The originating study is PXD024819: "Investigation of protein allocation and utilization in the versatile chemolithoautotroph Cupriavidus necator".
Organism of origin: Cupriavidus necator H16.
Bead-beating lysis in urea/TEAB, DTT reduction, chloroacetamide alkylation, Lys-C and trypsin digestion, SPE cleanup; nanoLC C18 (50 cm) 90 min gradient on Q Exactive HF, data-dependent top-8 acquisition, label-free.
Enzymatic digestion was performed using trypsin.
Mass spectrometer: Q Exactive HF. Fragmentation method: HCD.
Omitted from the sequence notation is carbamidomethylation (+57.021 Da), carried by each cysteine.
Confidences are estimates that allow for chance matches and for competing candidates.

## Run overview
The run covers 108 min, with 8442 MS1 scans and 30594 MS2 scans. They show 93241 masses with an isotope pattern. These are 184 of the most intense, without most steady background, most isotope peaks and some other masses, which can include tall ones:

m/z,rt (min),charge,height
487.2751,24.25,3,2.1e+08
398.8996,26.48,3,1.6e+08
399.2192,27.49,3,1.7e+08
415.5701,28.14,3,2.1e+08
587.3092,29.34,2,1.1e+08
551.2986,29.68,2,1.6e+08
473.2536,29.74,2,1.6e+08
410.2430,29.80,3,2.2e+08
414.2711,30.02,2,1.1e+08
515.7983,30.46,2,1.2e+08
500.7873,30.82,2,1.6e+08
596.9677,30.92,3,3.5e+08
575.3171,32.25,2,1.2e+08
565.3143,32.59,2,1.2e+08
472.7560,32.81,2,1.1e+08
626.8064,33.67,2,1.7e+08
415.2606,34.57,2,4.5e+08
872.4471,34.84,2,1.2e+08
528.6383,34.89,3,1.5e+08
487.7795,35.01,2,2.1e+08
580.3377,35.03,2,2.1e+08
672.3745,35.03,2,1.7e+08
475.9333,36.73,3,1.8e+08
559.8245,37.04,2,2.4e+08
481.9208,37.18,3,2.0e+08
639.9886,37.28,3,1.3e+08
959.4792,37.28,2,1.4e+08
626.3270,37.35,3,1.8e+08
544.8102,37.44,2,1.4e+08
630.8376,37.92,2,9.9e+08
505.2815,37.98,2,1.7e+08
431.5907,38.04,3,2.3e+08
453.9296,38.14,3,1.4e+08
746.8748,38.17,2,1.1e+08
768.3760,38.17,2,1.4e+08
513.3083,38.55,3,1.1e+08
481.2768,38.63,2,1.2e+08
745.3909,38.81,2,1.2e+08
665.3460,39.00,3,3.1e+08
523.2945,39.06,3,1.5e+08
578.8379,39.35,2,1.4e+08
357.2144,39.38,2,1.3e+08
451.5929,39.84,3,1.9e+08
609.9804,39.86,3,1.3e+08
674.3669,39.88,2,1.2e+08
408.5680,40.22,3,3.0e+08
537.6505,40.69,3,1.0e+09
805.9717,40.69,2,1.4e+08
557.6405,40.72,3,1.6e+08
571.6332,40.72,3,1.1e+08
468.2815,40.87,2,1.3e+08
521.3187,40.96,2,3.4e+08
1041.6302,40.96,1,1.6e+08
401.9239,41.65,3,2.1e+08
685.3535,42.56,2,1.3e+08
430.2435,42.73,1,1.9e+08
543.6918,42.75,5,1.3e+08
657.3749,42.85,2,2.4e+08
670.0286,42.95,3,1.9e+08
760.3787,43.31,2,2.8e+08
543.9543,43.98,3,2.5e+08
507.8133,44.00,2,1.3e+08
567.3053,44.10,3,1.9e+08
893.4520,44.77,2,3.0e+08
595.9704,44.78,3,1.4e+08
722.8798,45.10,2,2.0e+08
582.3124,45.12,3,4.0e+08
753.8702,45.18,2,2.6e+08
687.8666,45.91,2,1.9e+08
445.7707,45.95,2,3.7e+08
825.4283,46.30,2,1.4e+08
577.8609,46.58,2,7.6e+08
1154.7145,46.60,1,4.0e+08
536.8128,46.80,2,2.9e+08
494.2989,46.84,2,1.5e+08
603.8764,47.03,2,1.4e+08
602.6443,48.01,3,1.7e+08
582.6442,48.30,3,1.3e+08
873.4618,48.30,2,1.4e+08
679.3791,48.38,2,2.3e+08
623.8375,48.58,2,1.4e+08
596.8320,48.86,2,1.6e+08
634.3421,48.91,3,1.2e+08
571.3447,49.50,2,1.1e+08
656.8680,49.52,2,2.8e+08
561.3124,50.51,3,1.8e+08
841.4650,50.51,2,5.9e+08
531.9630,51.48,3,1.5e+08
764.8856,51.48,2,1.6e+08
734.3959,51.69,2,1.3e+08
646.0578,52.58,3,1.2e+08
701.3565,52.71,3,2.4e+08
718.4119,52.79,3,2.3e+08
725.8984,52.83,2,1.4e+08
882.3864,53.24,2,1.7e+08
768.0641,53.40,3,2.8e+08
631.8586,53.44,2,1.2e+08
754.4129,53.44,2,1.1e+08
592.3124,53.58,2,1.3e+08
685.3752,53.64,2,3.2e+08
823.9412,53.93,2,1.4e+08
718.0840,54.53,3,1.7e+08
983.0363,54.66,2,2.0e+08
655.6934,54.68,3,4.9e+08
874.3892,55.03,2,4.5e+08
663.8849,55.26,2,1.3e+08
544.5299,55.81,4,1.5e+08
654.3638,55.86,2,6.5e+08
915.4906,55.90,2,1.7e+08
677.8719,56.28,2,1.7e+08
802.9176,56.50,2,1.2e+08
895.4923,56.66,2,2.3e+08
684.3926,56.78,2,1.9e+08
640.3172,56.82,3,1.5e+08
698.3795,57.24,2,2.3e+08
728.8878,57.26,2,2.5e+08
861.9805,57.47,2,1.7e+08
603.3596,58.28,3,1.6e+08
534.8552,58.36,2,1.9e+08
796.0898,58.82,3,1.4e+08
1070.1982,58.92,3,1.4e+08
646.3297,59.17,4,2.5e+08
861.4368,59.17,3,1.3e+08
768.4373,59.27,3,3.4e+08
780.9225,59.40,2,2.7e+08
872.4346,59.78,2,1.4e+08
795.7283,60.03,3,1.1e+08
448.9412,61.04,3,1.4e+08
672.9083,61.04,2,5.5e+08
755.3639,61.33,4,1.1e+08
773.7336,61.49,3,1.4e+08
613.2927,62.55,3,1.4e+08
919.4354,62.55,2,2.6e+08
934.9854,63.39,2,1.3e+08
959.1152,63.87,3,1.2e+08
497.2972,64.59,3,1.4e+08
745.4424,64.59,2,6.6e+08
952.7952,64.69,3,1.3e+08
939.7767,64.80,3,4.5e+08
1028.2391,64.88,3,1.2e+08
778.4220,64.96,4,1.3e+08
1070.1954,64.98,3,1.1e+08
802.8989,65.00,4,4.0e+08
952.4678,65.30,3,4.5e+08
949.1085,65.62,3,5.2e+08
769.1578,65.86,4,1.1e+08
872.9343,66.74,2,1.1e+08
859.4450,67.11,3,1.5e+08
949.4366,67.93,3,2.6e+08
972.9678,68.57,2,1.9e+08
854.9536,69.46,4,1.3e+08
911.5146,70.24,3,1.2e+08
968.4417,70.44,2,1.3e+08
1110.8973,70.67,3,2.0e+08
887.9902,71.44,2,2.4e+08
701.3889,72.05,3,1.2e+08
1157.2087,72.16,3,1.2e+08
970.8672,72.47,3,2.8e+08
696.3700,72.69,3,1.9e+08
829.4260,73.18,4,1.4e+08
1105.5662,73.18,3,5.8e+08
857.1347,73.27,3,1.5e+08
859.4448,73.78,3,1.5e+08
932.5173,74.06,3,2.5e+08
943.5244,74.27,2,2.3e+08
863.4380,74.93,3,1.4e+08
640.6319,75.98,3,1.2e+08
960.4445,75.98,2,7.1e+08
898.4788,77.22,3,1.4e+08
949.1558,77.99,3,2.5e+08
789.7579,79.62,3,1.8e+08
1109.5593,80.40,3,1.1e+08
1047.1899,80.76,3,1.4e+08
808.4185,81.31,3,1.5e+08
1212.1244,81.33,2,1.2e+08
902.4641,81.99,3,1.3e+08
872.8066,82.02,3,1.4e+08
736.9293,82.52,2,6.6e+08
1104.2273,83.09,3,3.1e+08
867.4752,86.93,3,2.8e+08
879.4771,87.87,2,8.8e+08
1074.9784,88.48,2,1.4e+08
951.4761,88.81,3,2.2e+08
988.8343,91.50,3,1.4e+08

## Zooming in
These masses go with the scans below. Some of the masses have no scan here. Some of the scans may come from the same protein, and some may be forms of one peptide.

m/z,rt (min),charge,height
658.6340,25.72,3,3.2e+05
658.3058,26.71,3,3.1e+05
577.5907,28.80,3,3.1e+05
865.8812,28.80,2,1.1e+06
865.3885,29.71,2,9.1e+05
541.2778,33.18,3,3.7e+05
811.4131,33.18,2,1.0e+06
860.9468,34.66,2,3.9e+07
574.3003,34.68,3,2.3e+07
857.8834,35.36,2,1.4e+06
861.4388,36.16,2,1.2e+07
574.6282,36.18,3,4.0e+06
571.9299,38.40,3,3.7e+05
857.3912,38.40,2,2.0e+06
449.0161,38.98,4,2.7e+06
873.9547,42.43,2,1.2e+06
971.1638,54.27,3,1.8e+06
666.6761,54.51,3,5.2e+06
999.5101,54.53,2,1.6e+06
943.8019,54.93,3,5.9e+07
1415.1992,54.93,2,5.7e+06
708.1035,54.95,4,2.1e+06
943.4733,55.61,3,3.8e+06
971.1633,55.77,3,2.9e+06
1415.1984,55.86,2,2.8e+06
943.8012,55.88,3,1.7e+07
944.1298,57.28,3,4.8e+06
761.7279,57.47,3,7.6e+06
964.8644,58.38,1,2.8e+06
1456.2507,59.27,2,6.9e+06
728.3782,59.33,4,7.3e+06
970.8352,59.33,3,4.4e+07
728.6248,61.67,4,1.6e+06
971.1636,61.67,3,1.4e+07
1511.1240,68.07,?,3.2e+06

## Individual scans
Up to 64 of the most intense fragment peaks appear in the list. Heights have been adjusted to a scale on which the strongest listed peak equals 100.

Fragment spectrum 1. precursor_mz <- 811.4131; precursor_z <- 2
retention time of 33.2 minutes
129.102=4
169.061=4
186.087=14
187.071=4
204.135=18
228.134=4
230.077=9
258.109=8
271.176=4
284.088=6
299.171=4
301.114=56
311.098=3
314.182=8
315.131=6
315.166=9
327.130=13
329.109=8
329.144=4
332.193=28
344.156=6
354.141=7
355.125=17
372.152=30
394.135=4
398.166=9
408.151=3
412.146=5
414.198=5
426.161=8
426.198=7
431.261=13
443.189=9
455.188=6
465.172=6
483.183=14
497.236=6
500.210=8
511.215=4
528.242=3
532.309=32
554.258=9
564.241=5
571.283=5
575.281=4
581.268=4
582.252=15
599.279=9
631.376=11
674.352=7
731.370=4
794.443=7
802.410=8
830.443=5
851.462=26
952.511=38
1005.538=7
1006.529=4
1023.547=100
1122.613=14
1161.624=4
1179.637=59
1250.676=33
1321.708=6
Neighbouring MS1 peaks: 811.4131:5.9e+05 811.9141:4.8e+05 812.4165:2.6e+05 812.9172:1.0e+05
Likeliest peptide: ANDAAGVATGYVTVQGK, 0.98
Source protein: Flagellin (fliC, Q0JYN2)
Assigned peaks:
1023.55 y10
1179.64 y12
301.11 b3
952.51 y9
1250.68 y13
532.31 y5
372.15 b4
332.19 y3
851.46 y8
204.14 y2
355.13 b4-NH3
582.25 b7-NH3
186.09 b2
1122.61 y11
483.18 b6-NH3
431.26 y4
631.38 y6
599.28 b7
443.19 b5
315.17 y3-NH3
230.08 internal-ND
314.18 y3-H2O
500.21 b6
258.11 internal-DAA
802.41 p-H2O++
426.16 b5-NH3
794.44 y7
1005.54 y10-H2O
354.14 b4-H2O
344.16 a4
1321.71 y14
315.13 internal-DAAG
284.09 b3-NH3
571.28 a7
129.10 y1-H2O
187.07 internal-DA
228.13 internal-VQ
169.06 b2-NH3
1006.53 y10-NH3
299.17 internal-AAGV
1161.62 y12-H2O
581.27 b7-H2O

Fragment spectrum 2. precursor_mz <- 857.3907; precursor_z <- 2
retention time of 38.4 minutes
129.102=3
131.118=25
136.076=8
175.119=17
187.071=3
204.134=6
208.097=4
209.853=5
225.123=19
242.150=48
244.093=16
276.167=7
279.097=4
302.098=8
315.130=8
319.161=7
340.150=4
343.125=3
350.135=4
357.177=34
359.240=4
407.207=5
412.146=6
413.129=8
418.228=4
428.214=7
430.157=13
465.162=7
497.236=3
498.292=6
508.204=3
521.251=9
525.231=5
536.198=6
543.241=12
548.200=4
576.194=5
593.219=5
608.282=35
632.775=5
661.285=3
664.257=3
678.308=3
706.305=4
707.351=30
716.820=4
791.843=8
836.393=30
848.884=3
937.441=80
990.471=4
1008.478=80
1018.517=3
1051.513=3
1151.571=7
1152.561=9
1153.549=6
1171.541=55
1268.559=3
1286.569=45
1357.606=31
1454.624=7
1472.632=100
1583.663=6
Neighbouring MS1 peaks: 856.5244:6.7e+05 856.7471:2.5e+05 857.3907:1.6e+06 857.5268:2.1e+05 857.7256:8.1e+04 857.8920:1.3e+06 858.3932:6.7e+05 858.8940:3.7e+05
Likeliest peptide: IQDADYATEVSNMTR, 0.99
Source protein: Flagellin (fliC, Q0JYN2)
Assigned peaks:
1472.63 y13
1008.48 y9
937.44 y8
1171.54 y10
242.15 b2
1286.57 y11
608.28 y5
357.18 b3
1357.61 y12
707.35 y6
836.39 y7
225.12 b2-NH3
175.12 y1
244.09 internal-QD
430.16 internal-QDAD
543.24 b5
521.25 y4
136.08 imm Y
315.13 internal-QDA
791.84 y14-H2O++
302.10 internal-DAD
428.21 b4
465.16 internal-DADY
1454.62 y13-H2O
276.17 y2
1583.66 y14-NH3
407.21 y3
525.23 b5-H2O
990.47 y9-H2O
350.14 internal-ADY
340.15 b3-NH3
706.31 b6
279.10 internal-DY
187.07 internal-DA
1268.56 y11-H2O
678.31 a6
848.88 p-NH3++

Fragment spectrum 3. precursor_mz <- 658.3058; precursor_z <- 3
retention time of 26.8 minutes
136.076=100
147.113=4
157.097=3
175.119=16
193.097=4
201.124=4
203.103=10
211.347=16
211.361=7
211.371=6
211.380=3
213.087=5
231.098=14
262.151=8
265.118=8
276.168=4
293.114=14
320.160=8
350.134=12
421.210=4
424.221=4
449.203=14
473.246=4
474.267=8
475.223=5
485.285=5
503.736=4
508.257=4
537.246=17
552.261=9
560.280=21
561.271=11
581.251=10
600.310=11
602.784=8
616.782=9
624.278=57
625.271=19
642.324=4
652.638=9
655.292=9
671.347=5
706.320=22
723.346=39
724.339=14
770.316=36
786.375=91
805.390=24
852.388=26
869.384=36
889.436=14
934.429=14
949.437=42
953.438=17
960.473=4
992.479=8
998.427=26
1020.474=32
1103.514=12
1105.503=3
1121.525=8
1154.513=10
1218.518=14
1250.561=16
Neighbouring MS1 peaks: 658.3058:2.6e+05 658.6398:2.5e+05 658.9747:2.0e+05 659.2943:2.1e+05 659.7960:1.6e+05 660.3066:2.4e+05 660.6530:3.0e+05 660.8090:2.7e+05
Likeliest peptide: SRIQDADYATEVSNM(ox)TR, 0.99
Source protein: Flagellin (fliC, Q0JYN2)
Assigned peaks:
136.08 imm Y
786.38 b7
624.28 y5
949.44 b8
723.35 y6
1020.47 b9
852.39 y7
706.32 y6-NH3
560.28 y5-CH4SO
953.44 y8
537.25 y4
175.12 y1
1250.56 b11
934.43 y16-H2O++
889.44 y8-CH4SO
231.10 internal-TE
1103.51 b10-H2O
350.13 internal-ADY
600.31 b5
561.27 b10++
203.10 internal-TE-CO
616.78 b11-H2O++
552.26 b10-H2O++
992.48 a9
1121.53 b10
671.35 b6
213.09 internal-TE-H2O
485.29 b4
475.22 b8++
960.47 y9-CH4SO
473.25 y4-CH4SO
503.74 y9-H2O++
276.17 y2

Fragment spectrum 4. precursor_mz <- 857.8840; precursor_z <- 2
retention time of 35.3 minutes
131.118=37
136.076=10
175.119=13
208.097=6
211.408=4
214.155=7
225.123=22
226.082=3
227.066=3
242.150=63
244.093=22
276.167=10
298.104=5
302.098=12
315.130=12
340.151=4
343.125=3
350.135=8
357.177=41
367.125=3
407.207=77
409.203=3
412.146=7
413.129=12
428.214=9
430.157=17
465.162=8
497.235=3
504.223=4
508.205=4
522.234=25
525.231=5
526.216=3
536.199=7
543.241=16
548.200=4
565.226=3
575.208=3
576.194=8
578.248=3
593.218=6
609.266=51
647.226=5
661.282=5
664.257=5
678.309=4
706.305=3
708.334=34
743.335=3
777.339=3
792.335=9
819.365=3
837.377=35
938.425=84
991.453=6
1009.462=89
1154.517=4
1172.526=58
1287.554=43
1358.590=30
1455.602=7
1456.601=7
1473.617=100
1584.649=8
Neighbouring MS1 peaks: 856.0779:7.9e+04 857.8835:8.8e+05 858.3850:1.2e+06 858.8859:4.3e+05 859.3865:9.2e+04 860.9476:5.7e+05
Compared with scan 2, this peptide measures about 0.99 Da heavier. The peaks in common include scan 2's b2, b3, b4, b5, b6, y1, y2 and y3. Moved by the same mass: scan 2's y4 to 522.23, y5 to 609.27, y6 to 708.33, y7 to 837.38, y8 to 938.43.
Likeliest peptide: IQDADYATEVSN(deam)MTR, 0.99
Source protein: Flagellin (fliC, Q0JYN2)
Assigned peaks:
1473.62 y13
1009.46 y9
938.43 y8
407.21 y3
242.15 b2
1172.53 y10
609.27 y5
1287.55 y11
357.18 b3
837.38 y7
708.33 y6
1358.59 y12
522.23 y4
225.12 b2-NH3
244.09 internal-QD
430.16 internal-QDAD
543.24 b5
175.12 y1
302.10 internal-DAD
315.13 internal-QDA
136.08 imm Y
276.17 y2
428.21 b4
792.34 y14-H2O++
1584.65 y14-NH3
350.14 internal-ADY
465.16 internal-DADY
214.16 a2
1456.60 y13-NH3
1455.60 y13-H2O
991.45 y9-H2O
525.23 b5-H2O
678.31 a6
340.15 b3-NH3
1154.52 y10-H2O
504.22 y4-H2O
526.22 b5-NH3
706.31 b6
819.37 y7-H2O
578.25 y10-NH3++
777.34 b7

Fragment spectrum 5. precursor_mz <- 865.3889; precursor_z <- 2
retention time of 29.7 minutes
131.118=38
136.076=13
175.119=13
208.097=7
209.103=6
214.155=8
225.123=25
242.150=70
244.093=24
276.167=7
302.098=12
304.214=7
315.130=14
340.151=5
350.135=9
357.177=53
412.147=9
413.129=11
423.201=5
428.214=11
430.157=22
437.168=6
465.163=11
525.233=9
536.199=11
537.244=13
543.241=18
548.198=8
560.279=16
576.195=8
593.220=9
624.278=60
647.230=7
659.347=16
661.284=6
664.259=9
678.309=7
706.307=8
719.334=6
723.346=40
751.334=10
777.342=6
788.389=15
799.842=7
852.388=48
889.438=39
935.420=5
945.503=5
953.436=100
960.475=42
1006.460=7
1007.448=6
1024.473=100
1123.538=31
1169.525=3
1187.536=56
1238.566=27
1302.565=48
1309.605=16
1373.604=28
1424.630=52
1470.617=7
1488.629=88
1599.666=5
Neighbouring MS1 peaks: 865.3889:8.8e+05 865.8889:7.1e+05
Against scan 2, this peptide measures about 16.00 Da heavier. Recurring here: scan 2's b2, b3, b4, b5, b6, y1 and y2. Moved by the same mass: scan 2's y3 to 423.20, y4 to 537.24, y5 to 624.28, y6 to 723.35, y7 to 852.39.
Likeliest peptide: IQDADYATEVSNM(ox)TR, 0.99
Source protein: Flagellin (fliC, Q0JYN2)
Assigned peaks:
1024.47 y9
953.44 y8
1488.63 y13
242.15 b2
624.28 y5
1187.54 y10
357.18 b3
1424.63 y13-CH4SO
1302.57 y11
852.39 y7
960.48 y9-CH4SO
723.35 y6
889.44 y8-CH4SO
1123.54 y10-CH4SO
1373.60 y12
1238.57 y11-CH4SO
225.12 b2-NH3
244.09 internal-QD
430.16 internal-QDAD
543.24 b5
1309.61 y12-CH4SO
659.35 y6-CH4SO
560.28 y5-CH4SO
788.39 y7-CH4SO
315.13 internal-QDA
136.08 imm Y
175.12 y1
537.24 y4
302.10 internal-DAD
428.21 b4
465.16 internal-DADY
525.23 b5-H2O
350.14 internal-ADY
706.31 b6
214.16 a2
276.17 y2
1470.62 y13-H2O
678.31 a6
799.84 y14-H2O++
1006.46 y9-H2O
777.34 b7
935.42 y8-H2O
340.15 b3-NH3
1599.67 y14-NH3
423.20 y3
1169.53 y10-H2O

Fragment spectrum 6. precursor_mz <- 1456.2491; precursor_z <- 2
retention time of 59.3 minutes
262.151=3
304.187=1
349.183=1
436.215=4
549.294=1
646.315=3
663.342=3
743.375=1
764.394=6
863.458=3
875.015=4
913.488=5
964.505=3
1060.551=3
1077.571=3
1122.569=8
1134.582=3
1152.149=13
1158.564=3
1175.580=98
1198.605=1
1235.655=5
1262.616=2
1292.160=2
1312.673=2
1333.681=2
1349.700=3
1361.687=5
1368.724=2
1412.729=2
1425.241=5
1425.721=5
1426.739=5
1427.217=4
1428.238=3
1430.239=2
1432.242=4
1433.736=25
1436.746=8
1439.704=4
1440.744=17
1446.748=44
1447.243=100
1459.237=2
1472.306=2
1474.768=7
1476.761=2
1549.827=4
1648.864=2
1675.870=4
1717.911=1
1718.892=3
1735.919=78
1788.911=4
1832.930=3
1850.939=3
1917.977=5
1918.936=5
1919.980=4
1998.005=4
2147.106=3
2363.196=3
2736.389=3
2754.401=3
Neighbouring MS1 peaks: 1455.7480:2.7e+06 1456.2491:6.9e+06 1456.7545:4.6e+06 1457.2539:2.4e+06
Likeliest peptide: SSLGAVQNRFDSVISNLGTTVTNLSSSR via the M+1 peak, 0.99
Source protein: Flagellin (fliC, Q0JYN2)
Assigned peaks:
1447.24 p-NH3++
1175.58 b11
1735.92 y17
1446.75 p-H2O++
1436.75 y14
1122.57 y11
1474.77 b14
764.39 y7
913.49 b9
1361.69 b13
1235.66 y12
1549.83 y15
1788.91 b17
436.22 y4
1675.87 b16
1998.01 y19
1349.70 y13
2147.11 b21
1077.57 y20++
663.34 y6
1060.55 b10
1134.58 y21++
1832.93 y18-H2O
1850.94 y18
863.46 y8
1718.89 y17-NH3
2736.39 b27
1158.56 b11-NH3
262.15 y2
964.51 y9
646.32 y6-NH3
1648.86 y16
1262.62 b12
1333.68 a13
1368.72 y26++
549.29 y5
349.18 y3
1198.61 y22++
1717.91 y17-H2O

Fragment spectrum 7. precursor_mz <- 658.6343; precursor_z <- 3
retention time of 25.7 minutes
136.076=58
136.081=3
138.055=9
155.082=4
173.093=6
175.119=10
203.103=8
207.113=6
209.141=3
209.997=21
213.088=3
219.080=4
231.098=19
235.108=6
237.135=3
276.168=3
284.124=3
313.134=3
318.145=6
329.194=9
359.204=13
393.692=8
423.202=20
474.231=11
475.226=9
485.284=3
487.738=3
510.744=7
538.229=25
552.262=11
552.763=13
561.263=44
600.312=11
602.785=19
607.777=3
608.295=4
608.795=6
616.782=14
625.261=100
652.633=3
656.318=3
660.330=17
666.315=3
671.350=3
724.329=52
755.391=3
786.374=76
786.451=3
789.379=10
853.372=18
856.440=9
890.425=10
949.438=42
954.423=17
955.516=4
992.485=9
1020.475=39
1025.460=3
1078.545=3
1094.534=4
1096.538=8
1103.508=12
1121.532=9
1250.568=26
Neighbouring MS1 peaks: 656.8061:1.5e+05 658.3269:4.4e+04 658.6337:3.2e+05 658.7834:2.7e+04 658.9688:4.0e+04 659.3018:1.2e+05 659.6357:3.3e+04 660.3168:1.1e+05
Against scan 3, this peptide measures about 0.99 Da heavier. Shared peaks include scan 3's b8, b8++, b9, b10, b10++, b11, y1 and y2. Moved by the same mass: scan 3's y4 to 538.23, y5 to 625.26, y6 to 724.33, y7 to 853.37, y8 to 954.42.
Likeliest peptide: SRIQDADYATEVSN(deam)M(ox)TR, 0.99
Source protein: Flagellin (fliC, Q0JYN2)
Assigned peaks:
625.26 y5
786.37 b7
136.08 imm Y
724.33 y6
561.26 b10++
949.44 b8
1020.48 b9
1250.57 b11
538.23 y4
423.20 y3
231.10 internal-TE
853.37 y7
954.42 y8
660.33 y6-CH4SO
616.78 b11-H2O++
552.76 b10-H2O++ 13C
359.20 y3-CH4SO
1103.51 b10-H2O
474.23 y4-CH4SO
552.26 b10-H2O++
600.31 b5
789.38 y7-CH4SO
890.43 y8-CH4SO
175.12 y1
1121.53 b10
992.49 a9
475.23 b8++
393.69 b7++
203.10 y3-H2O++
510.74 b9++
173.09 internal-AT
235.11 internal-YA
207.11 internal-YA-CO
155.08 internal-AT-H2O
666.32 b12-H2O++
1025.46 y9
671.35 b6
485.28 b4
313.13 y5++
652.63 p-H2O+++
276.17 y2
213.09 internal-TE-H2O

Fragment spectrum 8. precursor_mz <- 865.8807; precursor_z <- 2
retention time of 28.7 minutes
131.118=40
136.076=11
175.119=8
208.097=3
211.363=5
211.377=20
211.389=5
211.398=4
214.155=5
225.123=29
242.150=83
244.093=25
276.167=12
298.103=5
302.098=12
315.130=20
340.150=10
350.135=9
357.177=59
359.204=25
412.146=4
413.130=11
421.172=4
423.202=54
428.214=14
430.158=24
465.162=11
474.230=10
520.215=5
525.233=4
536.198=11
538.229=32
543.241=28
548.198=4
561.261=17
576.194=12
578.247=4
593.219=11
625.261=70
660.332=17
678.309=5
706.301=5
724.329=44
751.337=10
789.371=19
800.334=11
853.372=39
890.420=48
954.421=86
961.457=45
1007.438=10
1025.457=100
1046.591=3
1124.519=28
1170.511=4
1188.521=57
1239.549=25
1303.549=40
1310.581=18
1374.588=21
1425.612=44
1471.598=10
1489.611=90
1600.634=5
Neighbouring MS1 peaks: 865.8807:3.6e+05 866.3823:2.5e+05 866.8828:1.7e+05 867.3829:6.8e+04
Against scan 5, this peptide measures about 0.98 Da heavier. Shared peaks include scan 5's b2, b3, b4, b5, b6, y1, y2 and y3. Shifted by that mass: that scan's y4 to 538.23, y5 to 625.26, y6 to 724.33, y7 to 853.37, y8 to 954.42.
Likeliest peptide: IQDADYATEVSN(deam)M(ox)TR, 0.99
Source protein: Flagellin (fliC, Q0JYN2)
Assigned peaks:
1025.46 y9
1489.61 y13
954.42 y8
242.15 b2
625.26 y5
357.18 b3
1188.52 y10
423.20 y3
890.42 y8-CH4SO
961.46 y9-CH4SO
1425.61 y13-CH4SO
724.33 y6
1303.55 y11
853.37 y7
538.23 y4
225.12 b2-NH3
1124.52 y10-CH4SO
543.24 b5
244.09 internal-QD
359.20 y3-CH4SO
1239.55 y11-CH4SO
430.16 internal-QDAD
1374.59 y12
315.13 internal-QDA
789.37 y7-CH4SO
1310.58 y12-CH4SO
561.26 y5-CH4SO
660.33 y6-CH4SO
428.21 b4
276.17 y2
302.10 internal-DAD
136.08 imm Y
800.33 y14-H2O++
465.16 internal-DADY
340.15 b3-NH3
1471.60 y13-H2O
474.23 y4-CH4SO
1007.44 b9
350.14 internal-ADY
175.12 y1
214.16 a2
1600.63 y14-NH3
678.31 a6
520.22 y4-H2O
706.30 b6
421.17 internal-ADYA
525.23 b5-H2O
1170.51 y10-H2O

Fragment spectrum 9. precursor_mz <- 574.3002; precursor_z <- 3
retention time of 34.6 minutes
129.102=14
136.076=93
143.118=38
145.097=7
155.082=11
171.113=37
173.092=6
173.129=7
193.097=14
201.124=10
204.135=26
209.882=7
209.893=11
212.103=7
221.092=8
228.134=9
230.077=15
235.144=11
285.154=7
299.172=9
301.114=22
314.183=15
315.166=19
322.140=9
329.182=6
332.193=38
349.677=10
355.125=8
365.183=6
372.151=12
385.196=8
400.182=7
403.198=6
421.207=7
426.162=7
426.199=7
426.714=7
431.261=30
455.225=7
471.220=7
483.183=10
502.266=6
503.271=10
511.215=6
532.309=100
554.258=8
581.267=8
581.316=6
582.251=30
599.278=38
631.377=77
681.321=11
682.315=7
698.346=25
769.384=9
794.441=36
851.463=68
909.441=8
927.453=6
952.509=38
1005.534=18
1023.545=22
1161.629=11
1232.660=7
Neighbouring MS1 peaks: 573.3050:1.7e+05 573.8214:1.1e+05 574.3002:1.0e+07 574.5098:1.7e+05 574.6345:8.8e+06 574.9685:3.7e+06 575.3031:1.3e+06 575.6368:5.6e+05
Relative to scan 1, this peptide measures about 99.07 Da heavier. Shared peaks include scan 1's y3, y4, y5, y6, y7, y8, y9 and y10. Moved by the same mass: scan 1's b2 to 285.15 (b3 here), b3 to 400.18 (b4 here), b4 to 471.22 (b5 here), b6 to 599.28 (b7 here), b7 to 698.35 (b8 here).
Likeliest peptide: VANDAAGVATGYVTVQGK, 0.99
Source protein: Flagellin (fliC, Q0JYN2)
Assigned peaks:
532.31 y5
136.08 imm Y
631.38 y6
851.46 y8
143.12 a2
332.19 y3
599.28 b7
952.51 y9
171.11 b2
794.44 y7
582.25 b7-NH3
431.26 y4
204.14 y2
698.35 b8
1023.55 y10
301.11 internal-AND
315.17 y3-NH3
1005.53 y10-H2O
314.18 y3-H2O
230.08 internal-ND
129.10 y1-H2O
193.10 internal-GY-CO
372.15 internal-ANDA
155.08 internal-AT-H2O
681.32 b8-NH3
1161.63 y12-H2O
201.12 internal-VT
503.27 y10-H2O++
769.38 b9
322.14 internal-TGY
228.13 internal-VQ
299.17 internal-AAGV
581.27 b7-H2O
221.09 internal-GY
909.44 b11-H2O
285.15 b3
400.18 b4
421.21 internal-TGYV
173.13 internal-VT-CO
1232.66 y13-H2O
471.22 b5
145.10 internal-AT-CO
329.18 internal-TVQ
581.32 y12-H2O++
173.09 internal-AT
927.45 b11

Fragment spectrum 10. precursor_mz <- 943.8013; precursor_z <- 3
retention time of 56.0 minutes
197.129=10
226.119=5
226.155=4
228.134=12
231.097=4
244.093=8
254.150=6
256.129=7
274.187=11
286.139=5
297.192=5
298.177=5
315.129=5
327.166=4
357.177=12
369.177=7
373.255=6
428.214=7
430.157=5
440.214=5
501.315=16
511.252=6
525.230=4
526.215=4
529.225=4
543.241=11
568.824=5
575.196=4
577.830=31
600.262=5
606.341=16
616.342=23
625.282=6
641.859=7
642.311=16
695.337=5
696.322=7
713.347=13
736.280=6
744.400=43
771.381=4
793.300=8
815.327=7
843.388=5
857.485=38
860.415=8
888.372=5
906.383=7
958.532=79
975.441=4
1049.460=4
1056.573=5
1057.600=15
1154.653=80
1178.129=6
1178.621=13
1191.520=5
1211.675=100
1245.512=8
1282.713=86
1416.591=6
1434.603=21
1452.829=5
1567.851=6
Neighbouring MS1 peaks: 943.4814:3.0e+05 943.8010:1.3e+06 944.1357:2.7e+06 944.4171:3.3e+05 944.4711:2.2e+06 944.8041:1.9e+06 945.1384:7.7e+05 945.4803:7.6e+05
Likeliest peptide: LNEADVAFDDTAN(deam)GIAGPVTLQDQVVR, 0.98
Source protein: Flagellin (fliC, Q0JYN2)
Assigned peaks:
1211.68 y11
1282.71 y12
1154.65 y10
958.53 y8
744.40 y6
857.49 y7
577.83 y10++
616.34 y5
1434.60 b14
642.31 b6
501.32 y4
606.34 y11++
1057.60 y9
713.35 b7
228.13 b2
357.18 b3
543.24 b5
274.19 y2
197.13 internal-PV
244.09 internal-NE
860.42 b8
641.86 y12++
428.21 b4
696.32 b7-NH3
373.26 y3
1416.59 b14-H2O
254.15 internal-GPV
625.28 b6-NH3
1567.85 y15
1191.52 b11
1452.83 y14
315.13 internal-NEA
286.14 internal-ADV
843.39 b8-NH3
430.16 internal-NEAD
568.82 y10-H2O++
226.12 internal-AGP
298.18 internal-PVT
695.34 b7-H2O
526.22 b5-NH3
975.44 b9
525.23 b5-H2O

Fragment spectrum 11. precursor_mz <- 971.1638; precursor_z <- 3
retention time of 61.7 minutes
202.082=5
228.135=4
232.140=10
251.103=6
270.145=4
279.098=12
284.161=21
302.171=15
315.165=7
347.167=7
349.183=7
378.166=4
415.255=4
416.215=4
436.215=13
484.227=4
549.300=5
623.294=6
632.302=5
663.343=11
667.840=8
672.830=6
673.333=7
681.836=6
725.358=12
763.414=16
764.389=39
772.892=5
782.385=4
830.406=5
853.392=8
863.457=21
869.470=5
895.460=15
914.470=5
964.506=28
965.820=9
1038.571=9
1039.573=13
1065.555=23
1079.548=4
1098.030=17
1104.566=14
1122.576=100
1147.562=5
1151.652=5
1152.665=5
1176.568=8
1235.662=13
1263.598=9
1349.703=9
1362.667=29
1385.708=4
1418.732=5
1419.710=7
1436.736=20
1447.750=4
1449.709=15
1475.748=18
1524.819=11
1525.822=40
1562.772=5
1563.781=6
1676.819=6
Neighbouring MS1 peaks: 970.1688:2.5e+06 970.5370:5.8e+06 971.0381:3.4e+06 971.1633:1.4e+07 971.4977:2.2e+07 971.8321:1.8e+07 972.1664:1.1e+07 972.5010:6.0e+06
Likeliest peptide: SSLGAVQN(deam)RFDSVISNLGTTVTNLSSSR, 0.90; SSLGAVQ(deam)NRFDSVISNLGTTVTNLSSSR, 0.05
Positional isomers that this scan does not fully resolve.
Source protein: Flagellin (fliC, Q0JYN2)
Assigned peaks (top candidate):
1122.58 y11
764.39 y7
1362.67 b13
964.51 y9
1065.56 y10
284.16 internal-TTV-H2O
863.46 y8
1436.74 y14
1475.75 b14
895.46 b17++
302.17 internal-TTV
1104.57 y11-H2O
436.22 y4
1235.66 y12
663.34 y6
1349.70 y13
1263.60 b12
1176.57 b11
315.17 internal-ISN
349.18 y3
673.33 b13-H2O++ 13C
1419.71 y14-NH3
681.84 b13++
1563.78 b15 13C
623.29 b12-H2O++
672.83 b13-H2O++
1676.82 b16
202.08 internal-SN
830.41 b16-NH3++
914.47 b9
1562.77 b15
632.30 b12++
772.89 b15-H2O++
549.30 y5
1418.73 y14-H2O
270.15 b3-H2O
228.14 internal-VQ
416.22 b5
1447.75 a14

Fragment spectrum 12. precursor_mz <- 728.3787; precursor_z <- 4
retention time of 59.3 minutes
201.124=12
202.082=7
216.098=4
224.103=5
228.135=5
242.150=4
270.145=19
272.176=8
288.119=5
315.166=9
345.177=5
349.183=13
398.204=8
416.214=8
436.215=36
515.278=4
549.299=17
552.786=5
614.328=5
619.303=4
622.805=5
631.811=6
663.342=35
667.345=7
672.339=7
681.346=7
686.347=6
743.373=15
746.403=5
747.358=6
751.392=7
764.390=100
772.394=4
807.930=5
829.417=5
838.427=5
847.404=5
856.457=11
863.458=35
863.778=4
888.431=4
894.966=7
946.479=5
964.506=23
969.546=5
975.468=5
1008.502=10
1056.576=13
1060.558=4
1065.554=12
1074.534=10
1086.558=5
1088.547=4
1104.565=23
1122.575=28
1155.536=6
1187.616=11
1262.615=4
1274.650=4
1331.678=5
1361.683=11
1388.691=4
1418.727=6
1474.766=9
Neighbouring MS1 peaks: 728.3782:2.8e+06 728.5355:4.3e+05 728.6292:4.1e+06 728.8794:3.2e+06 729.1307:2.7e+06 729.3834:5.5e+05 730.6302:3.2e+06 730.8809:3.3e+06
Compared with scan 11, this peptide measures about 0.98 Da lighter. Recurring here: that scan's y4, y5, y6, y7, y8, y9, y10 and y11. Moved by the same mass, divided by the ion's charge: scan 11's b12 to 1262.62, b12++ to 631.81, b13 to 1361.68, b13++ to 681.35, b14 to 1474.77.
Likeliest peptide: SSLGAVQNRFDSVISNLGTTVTNLSSSR, 0.99
Source protein: Flagellin (fliC, Q0JYN2)
Assigned peaks:
764.39 y7
436.22 y4
663.34 y6
863.46 y8
1122.58 y11
964.51 y9
1104.57 y11-H2O
270.15 b3-H2O
549.30 y5
349.18 y3
201.12 internal-SL
1065.55 y10
1361.68 b13
315.17 internal-ISN
1474.77 b14
398.20 b5-H2O
416.21 b5
681.35 b13++
202.08 internal-SN
672.34 b13-H2O++
894.97 b17++
631.81 b12++
1418.73 y14-H2O
747.36 y7-NH3
228.14 internal-VQ
829.42 b16-H2O++
838.43 b16++
345.18 b4
622.81 b12-H2O++
552.79 y11-H2O++
242.15 internal-LGA
1060.56 b10
1274.65 y24-H2O++
216.10 internal-TN
1262.62 b12
772.39 b15-H2O++
515.28 b6
Apparently also in the isolation window: GETLSLIGFGTFSK (2+, m/z 728.89): b3 288.12, y6 686.35, y7 743.37, y8 856.46, y9 969.55, y10 1056.58

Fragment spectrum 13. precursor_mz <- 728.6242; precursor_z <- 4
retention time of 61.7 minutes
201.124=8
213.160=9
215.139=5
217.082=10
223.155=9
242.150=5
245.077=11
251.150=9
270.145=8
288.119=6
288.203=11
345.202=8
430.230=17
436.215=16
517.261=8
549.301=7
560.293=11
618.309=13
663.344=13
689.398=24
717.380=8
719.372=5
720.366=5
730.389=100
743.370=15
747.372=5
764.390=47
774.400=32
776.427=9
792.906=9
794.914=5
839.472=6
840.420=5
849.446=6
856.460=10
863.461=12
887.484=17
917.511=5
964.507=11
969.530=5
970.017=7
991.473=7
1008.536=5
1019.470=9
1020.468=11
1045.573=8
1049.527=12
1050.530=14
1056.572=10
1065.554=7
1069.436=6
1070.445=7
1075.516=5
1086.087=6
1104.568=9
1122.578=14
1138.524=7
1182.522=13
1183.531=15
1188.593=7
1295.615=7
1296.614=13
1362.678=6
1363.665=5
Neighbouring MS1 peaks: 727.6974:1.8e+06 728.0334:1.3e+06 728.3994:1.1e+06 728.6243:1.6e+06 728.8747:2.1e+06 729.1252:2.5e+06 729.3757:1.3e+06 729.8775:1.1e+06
Same neutral mass as scan 11, in a different charge state and at about the same time. The peaks in common include that scan's y4, y5, y6, y7, y8, y9, y10 and y11.
Likeliest peptide: SSLGAVQN(deam)RFDSVISNLGTTVTNLSSSR, 0.60; SSLGAVQNRFDSVISN(deam)LGTTVTNLSSSR, 0.20
Positional isomers that this scan does not fully resolve.
Source protein: Flagellin (fliC, Q0JYN2)
Assigned peaks (top candidate):
764.39 y7
436.22 y4
1122.58 y11
663.34 y6
863.46 y8
964.51 y9
1104.57 y11-H2O
270.15 b3-H2O
549.30 y5
1065.55 y10
1362.68 b13
747.37 y7-NH3
242.15 internal-LGA

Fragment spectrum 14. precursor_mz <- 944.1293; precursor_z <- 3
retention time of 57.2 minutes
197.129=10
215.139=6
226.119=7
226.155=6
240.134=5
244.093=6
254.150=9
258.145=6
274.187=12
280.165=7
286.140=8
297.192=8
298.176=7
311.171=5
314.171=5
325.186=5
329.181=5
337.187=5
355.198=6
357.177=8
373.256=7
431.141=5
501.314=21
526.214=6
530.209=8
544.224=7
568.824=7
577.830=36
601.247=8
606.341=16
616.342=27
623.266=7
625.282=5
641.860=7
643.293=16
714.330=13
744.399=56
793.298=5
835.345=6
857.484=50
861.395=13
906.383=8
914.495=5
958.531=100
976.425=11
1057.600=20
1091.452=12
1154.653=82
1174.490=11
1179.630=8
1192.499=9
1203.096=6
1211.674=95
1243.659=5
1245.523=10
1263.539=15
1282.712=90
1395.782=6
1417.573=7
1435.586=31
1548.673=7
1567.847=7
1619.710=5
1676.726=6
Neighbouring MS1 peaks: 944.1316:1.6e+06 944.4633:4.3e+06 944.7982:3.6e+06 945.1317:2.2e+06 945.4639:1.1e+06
Against scan 10, the neutral mass is about 0.98 Da heavier. Recurring here: that scan's y9, y10, y10++, y11, y11++, y12, y12++ and y15. Shifted by that mass: scan 10's b5 to 544.22, b6 to 643.29, b7 to 714.33, b8 to 861.40, b9 to 976.43.
Likeliest peptide: LN(deam)EADVAFDDTAN(deam)GIAGPVTLQDQVVR, 0.70
Source protein: Flagellin (fliC, Q0JYN2), if the peptide is right
Assigned peaks:
958.53 y8
1211.67 y11
1282.71 y12
1154.65 y10
744.40 y6
857.48 y7
577.83 y10++
1435.59 b14
616.34 y5
501.31 y4
1057.60 y9
606.34 y11++
643.29 b6
1263.54 b12
714.33 b7
861.40 b8
1091.45 b10
274.19 y2
1174.49 b11-H2O
976.43 b9
1245.52 b12-H2O
197.13 internal-PV
1192.50 b11
254.15 internal-GPV
357.18 internal-LQD
286.14 internal-ADV
544.22 b5
298.18 internal-PVT
226.12 internal-AGP
1417.57 b14-H2O
373.26 y3
568.82 y10-H2O++
1567.85 y15
280.17 internal-PVT-H2O
641.86 y12++
1548.67 b15
215.14 internal-TL
526.21 b5-H2O
355.20 internal-GPVT
244.09 internal-QD
1676.73 b17
1619.71 b16
431.14 internal-N(deam)EAD
325.19 internal-AGPV
625.28 b6-H2O

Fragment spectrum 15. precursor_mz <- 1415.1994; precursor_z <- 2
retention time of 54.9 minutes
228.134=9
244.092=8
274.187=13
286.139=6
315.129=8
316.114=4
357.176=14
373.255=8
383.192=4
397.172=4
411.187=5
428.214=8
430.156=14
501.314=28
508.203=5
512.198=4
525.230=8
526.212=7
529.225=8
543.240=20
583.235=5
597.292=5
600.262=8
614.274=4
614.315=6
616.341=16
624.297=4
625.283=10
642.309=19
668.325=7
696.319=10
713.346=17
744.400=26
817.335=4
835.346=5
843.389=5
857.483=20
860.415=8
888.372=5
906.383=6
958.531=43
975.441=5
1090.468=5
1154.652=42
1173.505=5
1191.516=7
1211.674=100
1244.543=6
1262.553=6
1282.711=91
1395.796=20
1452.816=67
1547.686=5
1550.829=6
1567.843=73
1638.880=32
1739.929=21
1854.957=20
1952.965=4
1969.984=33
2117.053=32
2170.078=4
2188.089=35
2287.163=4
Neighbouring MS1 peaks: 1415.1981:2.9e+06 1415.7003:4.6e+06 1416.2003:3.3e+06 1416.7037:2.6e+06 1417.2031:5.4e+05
The same neutral mass as scan 10, at another charge. Shared peaks include scan 10's y6, y7, y8, y10, y11, y12, y14 and y15.
Likeliest peptide: LNEADVAFDDTAN(deam)GIAGPVTLQDQVVR, 0.98
Source protein: Flagellin (fliC, Q0JYN2)
Assigned peaks:
1211.67 y11
1282.71 y12
1567.84 y15
1452.82 y14
958.53 y8
1154.65 y10
2188.09 y21
1969.98 y19
2117.05 y20
1638.88 y16
501.31 y4
744.40 y6
1739.93 y17
543.24 b5
1854.96 y18
857.48 y7
1395.80 y13
642.31 b6
713.35 b7
616.34 y5
430.16 internal-NEAD
357.18 b3
274.19 y2
696.32 b7-NH3
625.28 b6-NH3
228.13 b2
315.13 internal-NEA
525.23 b5-H2O
373.26 y3
860.42 b8
244.09 internal-NE
428.21 b4
526.21 b5-NH3
1191.52 b11
614.32 a6
1550.83 y15-NH3
286.14 internal-ADV
1262.55 b12
1244.54 b12-H2O
843.39 b8-NH3
975.44 b9
411.19 b4-NH3
1173.51 b11-H2O
1547.69 b15
1090.47 b10
624.30 b6-H2O
2287.16 y22
316.11 internal-EAD
1952.97 y19-NH3
2170.08 y21-H2O

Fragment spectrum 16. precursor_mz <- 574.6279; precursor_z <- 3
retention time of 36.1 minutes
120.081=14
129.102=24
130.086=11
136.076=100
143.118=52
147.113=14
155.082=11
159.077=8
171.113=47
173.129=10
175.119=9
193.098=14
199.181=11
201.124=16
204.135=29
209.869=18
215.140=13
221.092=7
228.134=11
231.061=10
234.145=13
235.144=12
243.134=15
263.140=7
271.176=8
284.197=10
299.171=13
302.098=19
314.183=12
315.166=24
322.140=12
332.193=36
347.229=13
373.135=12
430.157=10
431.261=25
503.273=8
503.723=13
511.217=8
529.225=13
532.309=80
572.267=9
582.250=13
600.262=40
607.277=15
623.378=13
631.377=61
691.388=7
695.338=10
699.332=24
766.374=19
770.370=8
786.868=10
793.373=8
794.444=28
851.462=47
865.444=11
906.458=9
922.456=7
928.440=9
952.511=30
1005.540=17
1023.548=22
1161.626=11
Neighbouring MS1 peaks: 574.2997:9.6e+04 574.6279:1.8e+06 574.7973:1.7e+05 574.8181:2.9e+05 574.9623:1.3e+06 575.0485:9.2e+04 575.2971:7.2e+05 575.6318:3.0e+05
Relative to scan 9, this peptide measures about 0.98 Da heavier. The peaks in common include that scan's y3, y4, y5, y6, y7, y8, y9 and y10. Shifted by that mass: scan 9's b7 to 600.26, b8 to 699.33, b9 to 770.37, b11 to 928.44.
Likeliest peptide: VAN(deam)DAAGVATGYVTVQGK, 0.90
Source protein: Flagellin (fliC, Q0JYN2)
Assigned peaks:
136.08 imm Y
532.31 y5
631.38 y6
143.12 a2
851.46 y8
171.11 b2
600.26 b7
332.19 y3
952.51 y9
204.14 y2
794.44 y7
431.26 y4
129.10 y1-H2O
315.17 y3-NH3
699.33 b8
1023.55 y10
302.10 internal-AN(deam)D
1005.54 y10-H2O
201.12 internal-VT
147.11 y1
193.10 internal-GY-CO
299.17 internal-AAGV
582.25 b7-H2O
373.14 internal-AN(deam)DA
314.18 y3-H2O
322.14 internal-TGY
235.14 internal-YV-CO
130.09 y1-NH3
228.13 internal-VQ
1161.63 y12-H2O
173.13 internal-VT-CO
231.06 internal-N(deam)D
572.27 a7
928.44 b11
770.37 b9
159.08 internal-TG
503.27 y10-H2O++
263.14 internal-YV
221.09 internal-GY

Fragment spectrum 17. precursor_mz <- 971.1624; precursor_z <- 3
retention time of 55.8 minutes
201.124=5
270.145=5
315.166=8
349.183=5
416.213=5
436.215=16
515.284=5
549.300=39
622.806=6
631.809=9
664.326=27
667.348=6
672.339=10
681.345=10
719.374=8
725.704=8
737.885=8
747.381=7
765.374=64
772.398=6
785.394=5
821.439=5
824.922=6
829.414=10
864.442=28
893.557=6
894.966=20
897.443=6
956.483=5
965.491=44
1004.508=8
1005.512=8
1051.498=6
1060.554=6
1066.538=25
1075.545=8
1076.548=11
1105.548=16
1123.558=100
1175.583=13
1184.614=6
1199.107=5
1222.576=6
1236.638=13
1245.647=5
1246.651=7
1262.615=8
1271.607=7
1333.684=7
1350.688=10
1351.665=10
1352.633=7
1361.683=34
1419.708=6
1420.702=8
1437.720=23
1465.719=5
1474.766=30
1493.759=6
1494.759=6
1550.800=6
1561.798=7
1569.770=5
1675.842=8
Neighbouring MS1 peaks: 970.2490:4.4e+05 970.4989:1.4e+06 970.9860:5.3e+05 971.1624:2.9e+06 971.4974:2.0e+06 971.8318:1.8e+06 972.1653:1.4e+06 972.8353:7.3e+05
Same precursor as scan 11, but 6 min earlier. A modification may sit on another residue here, which would move the fragments between the two sites. Recurring here: scan 11's b5, y3, y4 and y5.
Likeliest peptide: SSLGAVQNRFDSVISNLGTTVTN(deam)LSSSR, 0.99
Source protein: Flagellin (fliC, Q0JYN2)
Assigned peaks:
1123.56 y11
765.37 y7
965.49 y9
549.30 y5
1361.68 b13
1474.77 b14
864.44 y8
664.33 y6
1066.54 y10
1437.72 y14
894.97 b17++
436.22 y4
1105.55 y11-H2O
1175.58 b11
1236.64 y12
1350.69 y13
672.34 b13-H2O++
829.41 b16-H2O++
681.35 b13++
631.81 b12++
1262.62 b12
737.89 b14++
1675.84 b16
315.17 internal-ISN
1420.70 y14-NH3
1561.80 b15
1333.68 a13
622.81 b12-H2O++
1550.80 y15
772.40 b15-H2O++
1060.55 b10
1419.71 y14-H2O
416.21 b5
270.15 b3-H2O
349.18 y3
515.28 b6
201.12 internal-SL
1199.11 y22++

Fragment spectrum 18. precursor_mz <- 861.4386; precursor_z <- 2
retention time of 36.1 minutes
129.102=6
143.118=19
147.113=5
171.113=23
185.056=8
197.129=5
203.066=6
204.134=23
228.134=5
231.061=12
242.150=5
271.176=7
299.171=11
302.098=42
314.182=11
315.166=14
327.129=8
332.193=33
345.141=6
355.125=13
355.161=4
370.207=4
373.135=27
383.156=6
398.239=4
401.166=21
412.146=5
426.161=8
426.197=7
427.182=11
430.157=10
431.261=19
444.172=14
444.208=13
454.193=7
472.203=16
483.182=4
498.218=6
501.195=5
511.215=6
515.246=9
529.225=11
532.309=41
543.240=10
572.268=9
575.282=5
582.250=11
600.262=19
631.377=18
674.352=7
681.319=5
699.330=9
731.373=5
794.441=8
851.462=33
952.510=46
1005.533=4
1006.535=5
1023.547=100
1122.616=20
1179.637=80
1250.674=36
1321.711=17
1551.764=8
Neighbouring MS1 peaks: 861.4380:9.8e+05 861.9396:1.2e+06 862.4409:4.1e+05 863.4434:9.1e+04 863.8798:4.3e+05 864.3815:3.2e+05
The same neutral mass as scan 16, in a different charge state and at about the same time. Recurring here: scan 16's y3, y4, y5, y6, y7, y8, y9 and y10.
Likeliest peptide: VAN(deam)DAAGVATGYVTVQGK, 0.98
Source protein: Flagellin (fliC, Q0JYN2)
Assigned peaks:
1023.55 y10
1179.64 y12
952.51 y9
302.10 internal-AN(deam)D
532.31 y5
1250.67 y13
851.46 y8
332.19 y3
373.14 internal-AN(deam)DA
171.11 b2
204.13 y2
401.17 b4
1122.62 y11
600.26 b7
143.12 a2
431.26 y4
631.38 y6
1321.71 y14
472.20 b5
315.17 y3-NH3
444.21 a5
231.06 internal-N(deam)D
299.17 internal-AAGV
314.18 y3-H2O
582.25 b7-H2O
543.24 b6
699.33 b8
572.27 a7
515.25 a6
794.44 y7
1551.76 y16
454.19 b5-H2O
129.10 y1-H2O
203.07 internal-N(deam)D-CO
383.16 b4-H2O
228.13 internal-VQ
681.32 b8-H2O
1006.54 y10-H2O 13C
147.11 y1
1005.53 y10-H2O

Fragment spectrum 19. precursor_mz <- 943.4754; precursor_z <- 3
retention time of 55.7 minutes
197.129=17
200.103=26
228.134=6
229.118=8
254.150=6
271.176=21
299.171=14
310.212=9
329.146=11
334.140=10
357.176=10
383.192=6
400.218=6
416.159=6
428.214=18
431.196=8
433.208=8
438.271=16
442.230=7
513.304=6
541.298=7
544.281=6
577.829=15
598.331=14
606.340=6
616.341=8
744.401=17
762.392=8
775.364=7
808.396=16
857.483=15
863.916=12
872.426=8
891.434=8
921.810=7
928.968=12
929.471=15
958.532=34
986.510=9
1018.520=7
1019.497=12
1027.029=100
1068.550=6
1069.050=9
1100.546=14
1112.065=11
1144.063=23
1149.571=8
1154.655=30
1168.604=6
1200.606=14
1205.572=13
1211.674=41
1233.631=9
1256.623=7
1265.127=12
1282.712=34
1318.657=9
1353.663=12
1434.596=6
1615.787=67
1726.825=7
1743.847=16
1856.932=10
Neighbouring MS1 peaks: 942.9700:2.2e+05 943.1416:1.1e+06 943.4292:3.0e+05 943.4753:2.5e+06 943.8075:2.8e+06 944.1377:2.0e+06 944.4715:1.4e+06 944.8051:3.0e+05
Against scan 10, the neutral mass is about 0.98 Da lighter. Shared peaks include scan 10's y6, y7, y8, y10, y10++, y11, y11++ and y12.
Likeliest peptide: LNEADVAFDDTANGIAGPVTLQDQVVR, 0.90
Source protein: Flagellin (fliC, Q0JYN2)
Assigned peaks:
1211.67 y11
958.53 y8
1282.71 y12
1154.66 y10
428.21 b4
744.40 y6
577.83 y10++
857.48 y7
598.33 y5-H2O
334.14 internal-AFD
357.18 b3
616.34 y5
433.21 internal-DVAF
442.23 internal-DQVV
400.22 a4
228.13 b2
606.34 y11++
254.15 internal-GPV
Apparently also in the isolation window: AGAVELSM(ox)PVIQPAELWQETGRWDK (3+, m/z 943.14): b3 200.10, b4 299.17, b6 541.30, y6 762.39, b8 775.36, y7 891.43, y8 1019.50, y9 1205.57, y10 1318.66, y13 1615.79, y14 1743.85, y15 1856.93

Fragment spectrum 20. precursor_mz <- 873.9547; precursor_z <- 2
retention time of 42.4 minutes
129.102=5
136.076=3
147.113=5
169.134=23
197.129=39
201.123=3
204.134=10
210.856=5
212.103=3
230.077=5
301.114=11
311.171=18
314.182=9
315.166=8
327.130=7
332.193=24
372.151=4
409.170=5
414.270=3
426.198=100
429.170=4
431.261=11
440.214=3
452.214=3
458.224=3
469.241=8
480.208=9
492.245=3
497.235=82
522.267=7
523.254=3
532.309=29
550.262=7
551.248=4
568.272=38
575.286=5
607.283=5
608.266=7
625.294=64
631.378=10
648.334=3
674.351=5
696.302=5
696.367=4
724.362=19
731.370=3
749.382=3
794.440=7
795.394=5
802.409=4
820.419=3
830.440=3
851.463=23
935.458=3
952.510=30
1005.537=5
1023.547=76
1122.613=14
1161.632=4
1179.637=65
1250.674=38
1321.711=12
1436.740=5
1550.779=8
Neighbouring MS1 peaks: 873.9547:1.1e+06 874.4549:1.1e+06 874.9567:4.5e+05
Compared with scan 9, this peptide measures about 26.02 Da heavier. Recurring here: that scan's y3, y4, y5, y6, y7, y8, y9 and y10. Shifted by that mass: that scan's b2 to 197.13, b3 to 311.17, b4 to 426.20, b5 to 497.24, b7 to 625.29.
Likeliest peptide: (+26)-VANDAAGVATGYVTVQGK, 0.70
Source protein: Flagellin (fliC, Q0JYN2), if the peptide is right
Assigned peaks:
426.20 b4
497.24 b5
1023.55 y10
1179.64 y12
625.29 b7
197.13 b2
1250.67 y13
568.27 b6
952.51 y9
532.31 y5
332.19 y3
169.13 a2
851.46 y8
724.36 b8
311.17 b3
1122.61 y11
1321.71 y14
431.26 y4
301.11 internal-AND
631.38 y6
204.13 y2
314.18 y3-H2O
480.21 b5-NH3
469.24 a5
315.17 y3-NH3
1550.78 y16
794.44 y7
550.26 b6-H2O
608.27 b7-NH3
607.28 b7-H2O
1436.74 y15
409.17 b4-NH3
1005.54 y10-H2O
795.39 b9
230.08 internal-ND
129.10 y1-H2O
147.11 y1
372.15 internal-ANDA
696.37 a8
802.41 y17-H2O++
1161.63 y12-H2O
551.25 b6-NH3
935.46 b11-H2O
201.12 internal-VT
136.08 imm Y

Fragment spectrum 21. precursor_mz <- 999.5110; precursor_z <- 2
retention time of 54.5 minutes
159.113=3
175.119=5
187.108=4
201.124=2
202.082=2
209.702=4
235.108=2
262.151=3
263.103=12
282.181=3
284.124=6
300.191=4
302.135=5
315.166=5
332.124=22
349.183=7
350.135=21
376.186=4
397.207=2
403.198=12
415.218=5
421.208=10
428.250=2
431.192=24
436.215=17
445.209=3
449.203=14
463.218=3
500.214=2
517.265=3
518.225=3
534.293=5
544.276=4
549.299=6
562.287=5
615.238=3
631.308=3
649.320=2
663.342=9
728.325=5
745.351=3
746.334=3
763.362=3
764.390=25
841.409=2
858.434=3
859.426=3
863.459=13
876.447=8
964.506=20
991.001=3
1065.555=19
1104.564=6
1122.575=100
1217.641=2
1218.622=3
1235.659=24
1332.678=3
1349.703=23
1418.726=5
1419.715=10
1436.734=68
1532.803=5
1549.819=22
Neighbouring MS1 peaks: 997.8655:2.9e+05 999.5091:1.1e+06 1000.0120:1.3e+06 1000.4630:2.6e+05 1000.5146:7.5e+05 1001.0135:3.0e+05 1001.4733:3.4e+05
Compared with scan 12, the neutral mass is about 912.48 Da lighter. Shared peaks include scan 12's y4, y5, y6, y7, y8, y9, y10 and y11. Moved by the same mass: that scan's b12 to 350.14 (b3 here), b13 to 449.20 (b4 here), b14 to 562.29 (b5 here).
Likeliest peptide: FDSVISNLGTTVTNLSSSR, 0.99
Source protein: Flagellin (fliC, Q0JYN2)
Assigned peaks:
1122.58 y11
1436.73 y14
764.39 y7
1235.66 y12
431.19 b4-H2O
1349.70 y13
1549.82 y15
332.12 b3-H2O
350.14 b3
964.51 y9
1065.56 y10
436.22 y4
449.20 b4
863.46 y8
263.10 b2
421.21 a4
1419.72 y14-NH3
663.34 y6
876.45 b8
349.18 y3
1104.56 y11-H2O
549.30 y5
284.12 internal-DSV-H2O
1418.73 y14-H2O
175.12 y1
315.17 internal-ISN
534.29 a5
562.29 b5
415.22 internal-DSVI
302.14 internal-DSV
1532.80 y15-NH3
544.28 b5-H2O
187.11 internal-SV
300.19 internal-SVI
159.11 internal-SV-CO
746.33 b7-NH3
631.31 b6-H2O
262.15 y2
745.35 b7-H2O
1332.68 y13-NH3
763.36 b7
991.00 p-NH3++
859.43 b8-NH3
858.43 b8-H2O
282.18 internal-SVI-H2O
649.32 b6
235.11 a2
1217.64 y12-H2O
202.08 internal-SN
201.12 internal-IS
428.25 internal-ISNL

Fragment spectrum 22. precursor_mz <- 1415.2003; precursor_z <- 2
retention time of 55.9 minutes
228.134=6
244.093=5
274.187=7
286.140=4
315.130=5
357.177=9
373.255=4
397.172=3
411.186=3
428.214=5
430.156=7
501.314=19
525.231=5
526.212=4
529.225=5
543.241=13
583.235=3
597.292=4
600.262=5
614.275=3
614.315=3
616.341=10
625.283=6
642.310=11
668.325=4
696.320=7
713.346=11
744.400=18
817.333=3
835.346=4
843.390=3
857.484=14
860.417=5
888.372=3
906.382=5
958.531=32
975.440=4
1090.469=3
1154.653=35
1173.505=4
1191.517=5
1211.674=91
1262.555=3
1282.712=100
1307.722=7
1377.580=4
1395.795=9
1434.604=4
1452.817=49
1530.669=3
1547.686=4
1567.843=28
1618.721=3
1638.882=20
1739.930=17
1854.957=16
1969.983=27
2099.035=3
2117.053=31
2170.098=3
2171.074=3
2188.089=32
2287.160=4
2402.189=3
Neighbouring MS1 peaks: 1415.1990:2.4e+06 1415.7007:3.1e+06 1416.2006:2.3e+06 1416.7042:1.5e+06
Same precursor as scan 15. Recurring here: scan 15's y15, y16, y17, y18, y19, y20, y21 and y22.
Likeliest peptide: LNEADVAFDDTAN(deam)GIAGPVTLQDQVVR, 0.98
Source protein: Flagellin (fliC, Q0JYN2)
Assigned peaks:
1282.71 y12
1211.67 y11
1452.82 y14
1154.65 y10
958.53 y8
2188.09 y21
2117.05 y20
1567.84 y15
1969.98 y19
1638.88 y16
501.31 y4
744.40 y6
1739.93 y17
1854.96 y18
857.48 y7
543.24 b5
642.31 b6
713.35 b7
616.34 y5
1395.80 y13
357.18 b3
274.19 y2
430.16 internal-NEAD
696.32 b7-NH3
625.28 b6-NH3
228.13 b2
1191.52 b11
315.13 internal-NEA
860.42 b8
244.09 internal-NE
428.21 b4
525.23 b5-H2O
1547.69 b15
373.26 y3
1434.60 b14
975.44 b9
286.14 internal-ADV
526.21 b5-NH3
1377.58 b13
1173.51 b11-H2O
2287.16 y22
1618.72 b16
2402.19 y23
614.32 a6
843.39 b8-NH3
1090.47 b10
411.19 b4-NH3
1262.56 b12
1530.67 b15-NH3
2171.07 y21-NH3
2099.04 y20-H2O

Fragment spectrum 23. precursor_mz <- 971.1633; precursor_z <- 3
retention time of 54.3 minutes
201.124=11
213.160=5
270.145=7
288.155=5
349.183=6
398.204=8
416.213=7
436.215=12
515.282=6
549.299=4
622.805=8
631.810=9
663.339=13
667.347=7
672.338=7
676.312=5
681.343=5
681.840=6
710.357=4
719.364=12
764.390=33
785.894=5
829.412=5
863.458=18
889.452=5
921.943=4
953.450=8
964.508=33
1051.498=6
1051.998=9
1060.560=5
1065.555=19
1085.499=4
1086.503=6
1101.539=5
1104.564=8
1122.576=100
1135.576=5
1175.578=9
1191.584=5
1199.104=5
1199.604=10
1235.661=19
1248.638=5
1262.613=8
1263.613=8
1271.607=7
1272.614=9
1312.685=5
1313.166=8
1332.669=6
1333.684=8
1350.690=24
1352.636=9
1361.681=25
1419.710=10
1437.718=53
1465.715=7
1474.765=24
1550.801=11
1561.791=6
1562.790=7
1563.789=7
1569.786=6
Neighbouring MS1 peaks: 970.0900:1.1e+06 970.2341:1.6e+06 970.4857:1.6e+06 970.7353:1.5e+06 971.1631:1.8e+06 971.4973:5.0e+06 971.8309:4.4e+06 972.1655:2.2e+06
The same precursor as scan 11, but 7 min earlier. A modification may sit on another residue here, which would move the fragments between the two sites. Shared peaks include that scan's y5, y6, y7, y8, y9, y10, y11 and y12.
Likeliest peptide: SSLGAVQNRFDSVISN(deam)LGTTVTNLSSSR, 0.98
Source protein: Flagellin (fliC, Q0JYN2)
Assigned peaks:
1122.58 y11
1437.72 y14
764.39 y7
964.51 y9
1361.68 b13
1350.69 y13
1474.77 b14
1065.56 y10
1235.66 y12
863.46 y8
663.34 y6
436.22 y4
719.36 y14++
201.12 internal-SL
1550.80 y15
1199.60 y22++ 13C
1419.71 y14-H2O
631.81 b12++
1175.58 b11
1263.61 b12 13C
622.81 b12-H2O++
1104.56 y11-H2O
1262.61 b12
1333.68 a13
398.20 b5-H2O
270.15 b3-H2O
672.34 b13-H2O++
1563.79 b15 13C2
416.21 b5
1562.79 b15 13C
1332.67 y13-H2O
349.18 y3
515.28 b6
1561.79 b15
681.84 b13++ 13C
288.16 b3
681.34 b13++
213.16 internal-VI
1248.64 y23++
1199.10 y22++
1060.56 b10
710.36 y14-H2O++
549.30 y5

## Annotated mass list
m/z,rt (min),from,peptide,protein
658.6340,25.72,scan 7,SRIQDADYATEVSN(deam)M(ox)TR,fliC
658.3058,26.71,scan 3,SRIQDADYATEVSNM(ox)TR,fliC
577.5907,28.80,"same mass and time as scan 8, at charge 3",IQDADYATEVSN(deam)M(ox)TR,fliC
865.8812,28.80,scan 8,IQDADYATEVSN(deam)M(ox)TR,fliC
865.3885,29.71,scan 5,IQDADYATEVSNM(ox)TR,fliC
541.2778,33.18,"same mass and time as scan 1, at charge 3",ANDAAGVATGYVTVQGK,fliC
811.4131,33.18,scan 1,ANDAAGVATGYVTVQGK,fliC
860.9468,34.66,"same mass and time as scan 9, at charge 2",VANDAAGVATGYVTVQGK,fliC
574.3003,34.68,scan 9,VANDAAGVATGYVTVQGK,fliC
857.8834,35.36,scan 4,IQDADYATEVSN(deam)MTR,fliC
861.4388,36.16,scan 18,VAN(deam)DAAGVATGYVTVQGK,fliC
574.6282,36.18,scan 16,VAN(deam)DAAGVATGYVTVQGK,fliC
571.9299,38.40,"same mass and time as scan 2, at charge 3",IQDADYATEVSNMTR,fliC
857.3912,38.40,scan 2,IQDADYATEVSNMTR,fliC
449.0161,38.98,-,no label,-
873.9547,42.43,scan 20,(+26)-VANDAAGVATGYVTVQGK (uncertain),"fliC, if the peptide is right"
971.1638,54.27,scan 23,SSLGAVQNRFDSVISN(deam)LGTTVTNLSSSR,fliC
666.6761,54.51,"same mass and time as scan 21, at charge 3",FDSVISNLGTTVTNLSSSR,fliC
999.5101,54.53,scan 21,FDSVISNLGTTVTNLSSSR,fliC
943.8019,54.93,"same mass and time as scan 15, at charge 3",LNEADVAFDDTAN(deam)GIAGPVTLQDQVVR,fliC
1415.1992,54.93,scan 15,LNEADVAFDDTAN(deam)GIAGPVTLQDQVVR,fliC
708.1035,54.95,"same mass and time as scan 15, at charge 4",LNEADVAFDDTAN(deam)GIAGPVTLQDQVVR,fliC
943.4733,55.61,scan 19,LNEADVAFDDTANGIAGPVTLQDQVVR,fliC
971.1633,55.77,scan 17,SSLGAVQNRFDSVISNLGTTVTN(deam)LSSSR,fliC
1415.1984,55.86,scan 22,LNEADVAFDDTAN(deam)GIAGPVTLQDQVVR,fliC
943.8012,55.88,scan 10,LNEADVAFDDTAN(deam)GIAGPVTLQDQVVR,fliC
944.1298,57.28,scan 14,LN(deam)EADVAFDDTAN(deam)GIAGPVTLQDQVVR (uncertain),"fliC, if the peptide is right"
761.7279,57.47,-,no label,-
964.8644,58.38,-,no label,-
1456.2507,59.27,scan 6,SSLGAVQNRFDSVISNLGTTVTNLSSSR via the M+1 peak,fliC
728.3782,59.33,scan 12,SSLGAVQNRFDSVISNLGTTVTNLSSSR,fliC
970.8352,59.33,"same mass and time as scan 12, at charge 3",SSLGAVQNRFDSVISNLGTTVTNLSSSR,fliC
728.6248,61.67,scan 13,SSLGAVQN(deam)RFDSVISNLGTTVTNLSSSR (site uncertain),fliC
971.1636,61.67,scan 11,SSLGAVQN(deam)RFDSVISNLGTTVTNLSSSR (site uncertain),fliC
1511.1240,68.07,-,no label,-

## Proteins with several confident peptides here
- Scans 1, 2, 3, 4, 5, 6, 7, 8, 9, 10, 11, 12, 13, 15, 16, 17, 18, 19, 21, 22 and 23: 7 peptides of Flagellin (fliC, Q0JYN2). These scans cover residues 261-305 and 364-408 of its 435 residues. Scans 14 and 20 may belong here too.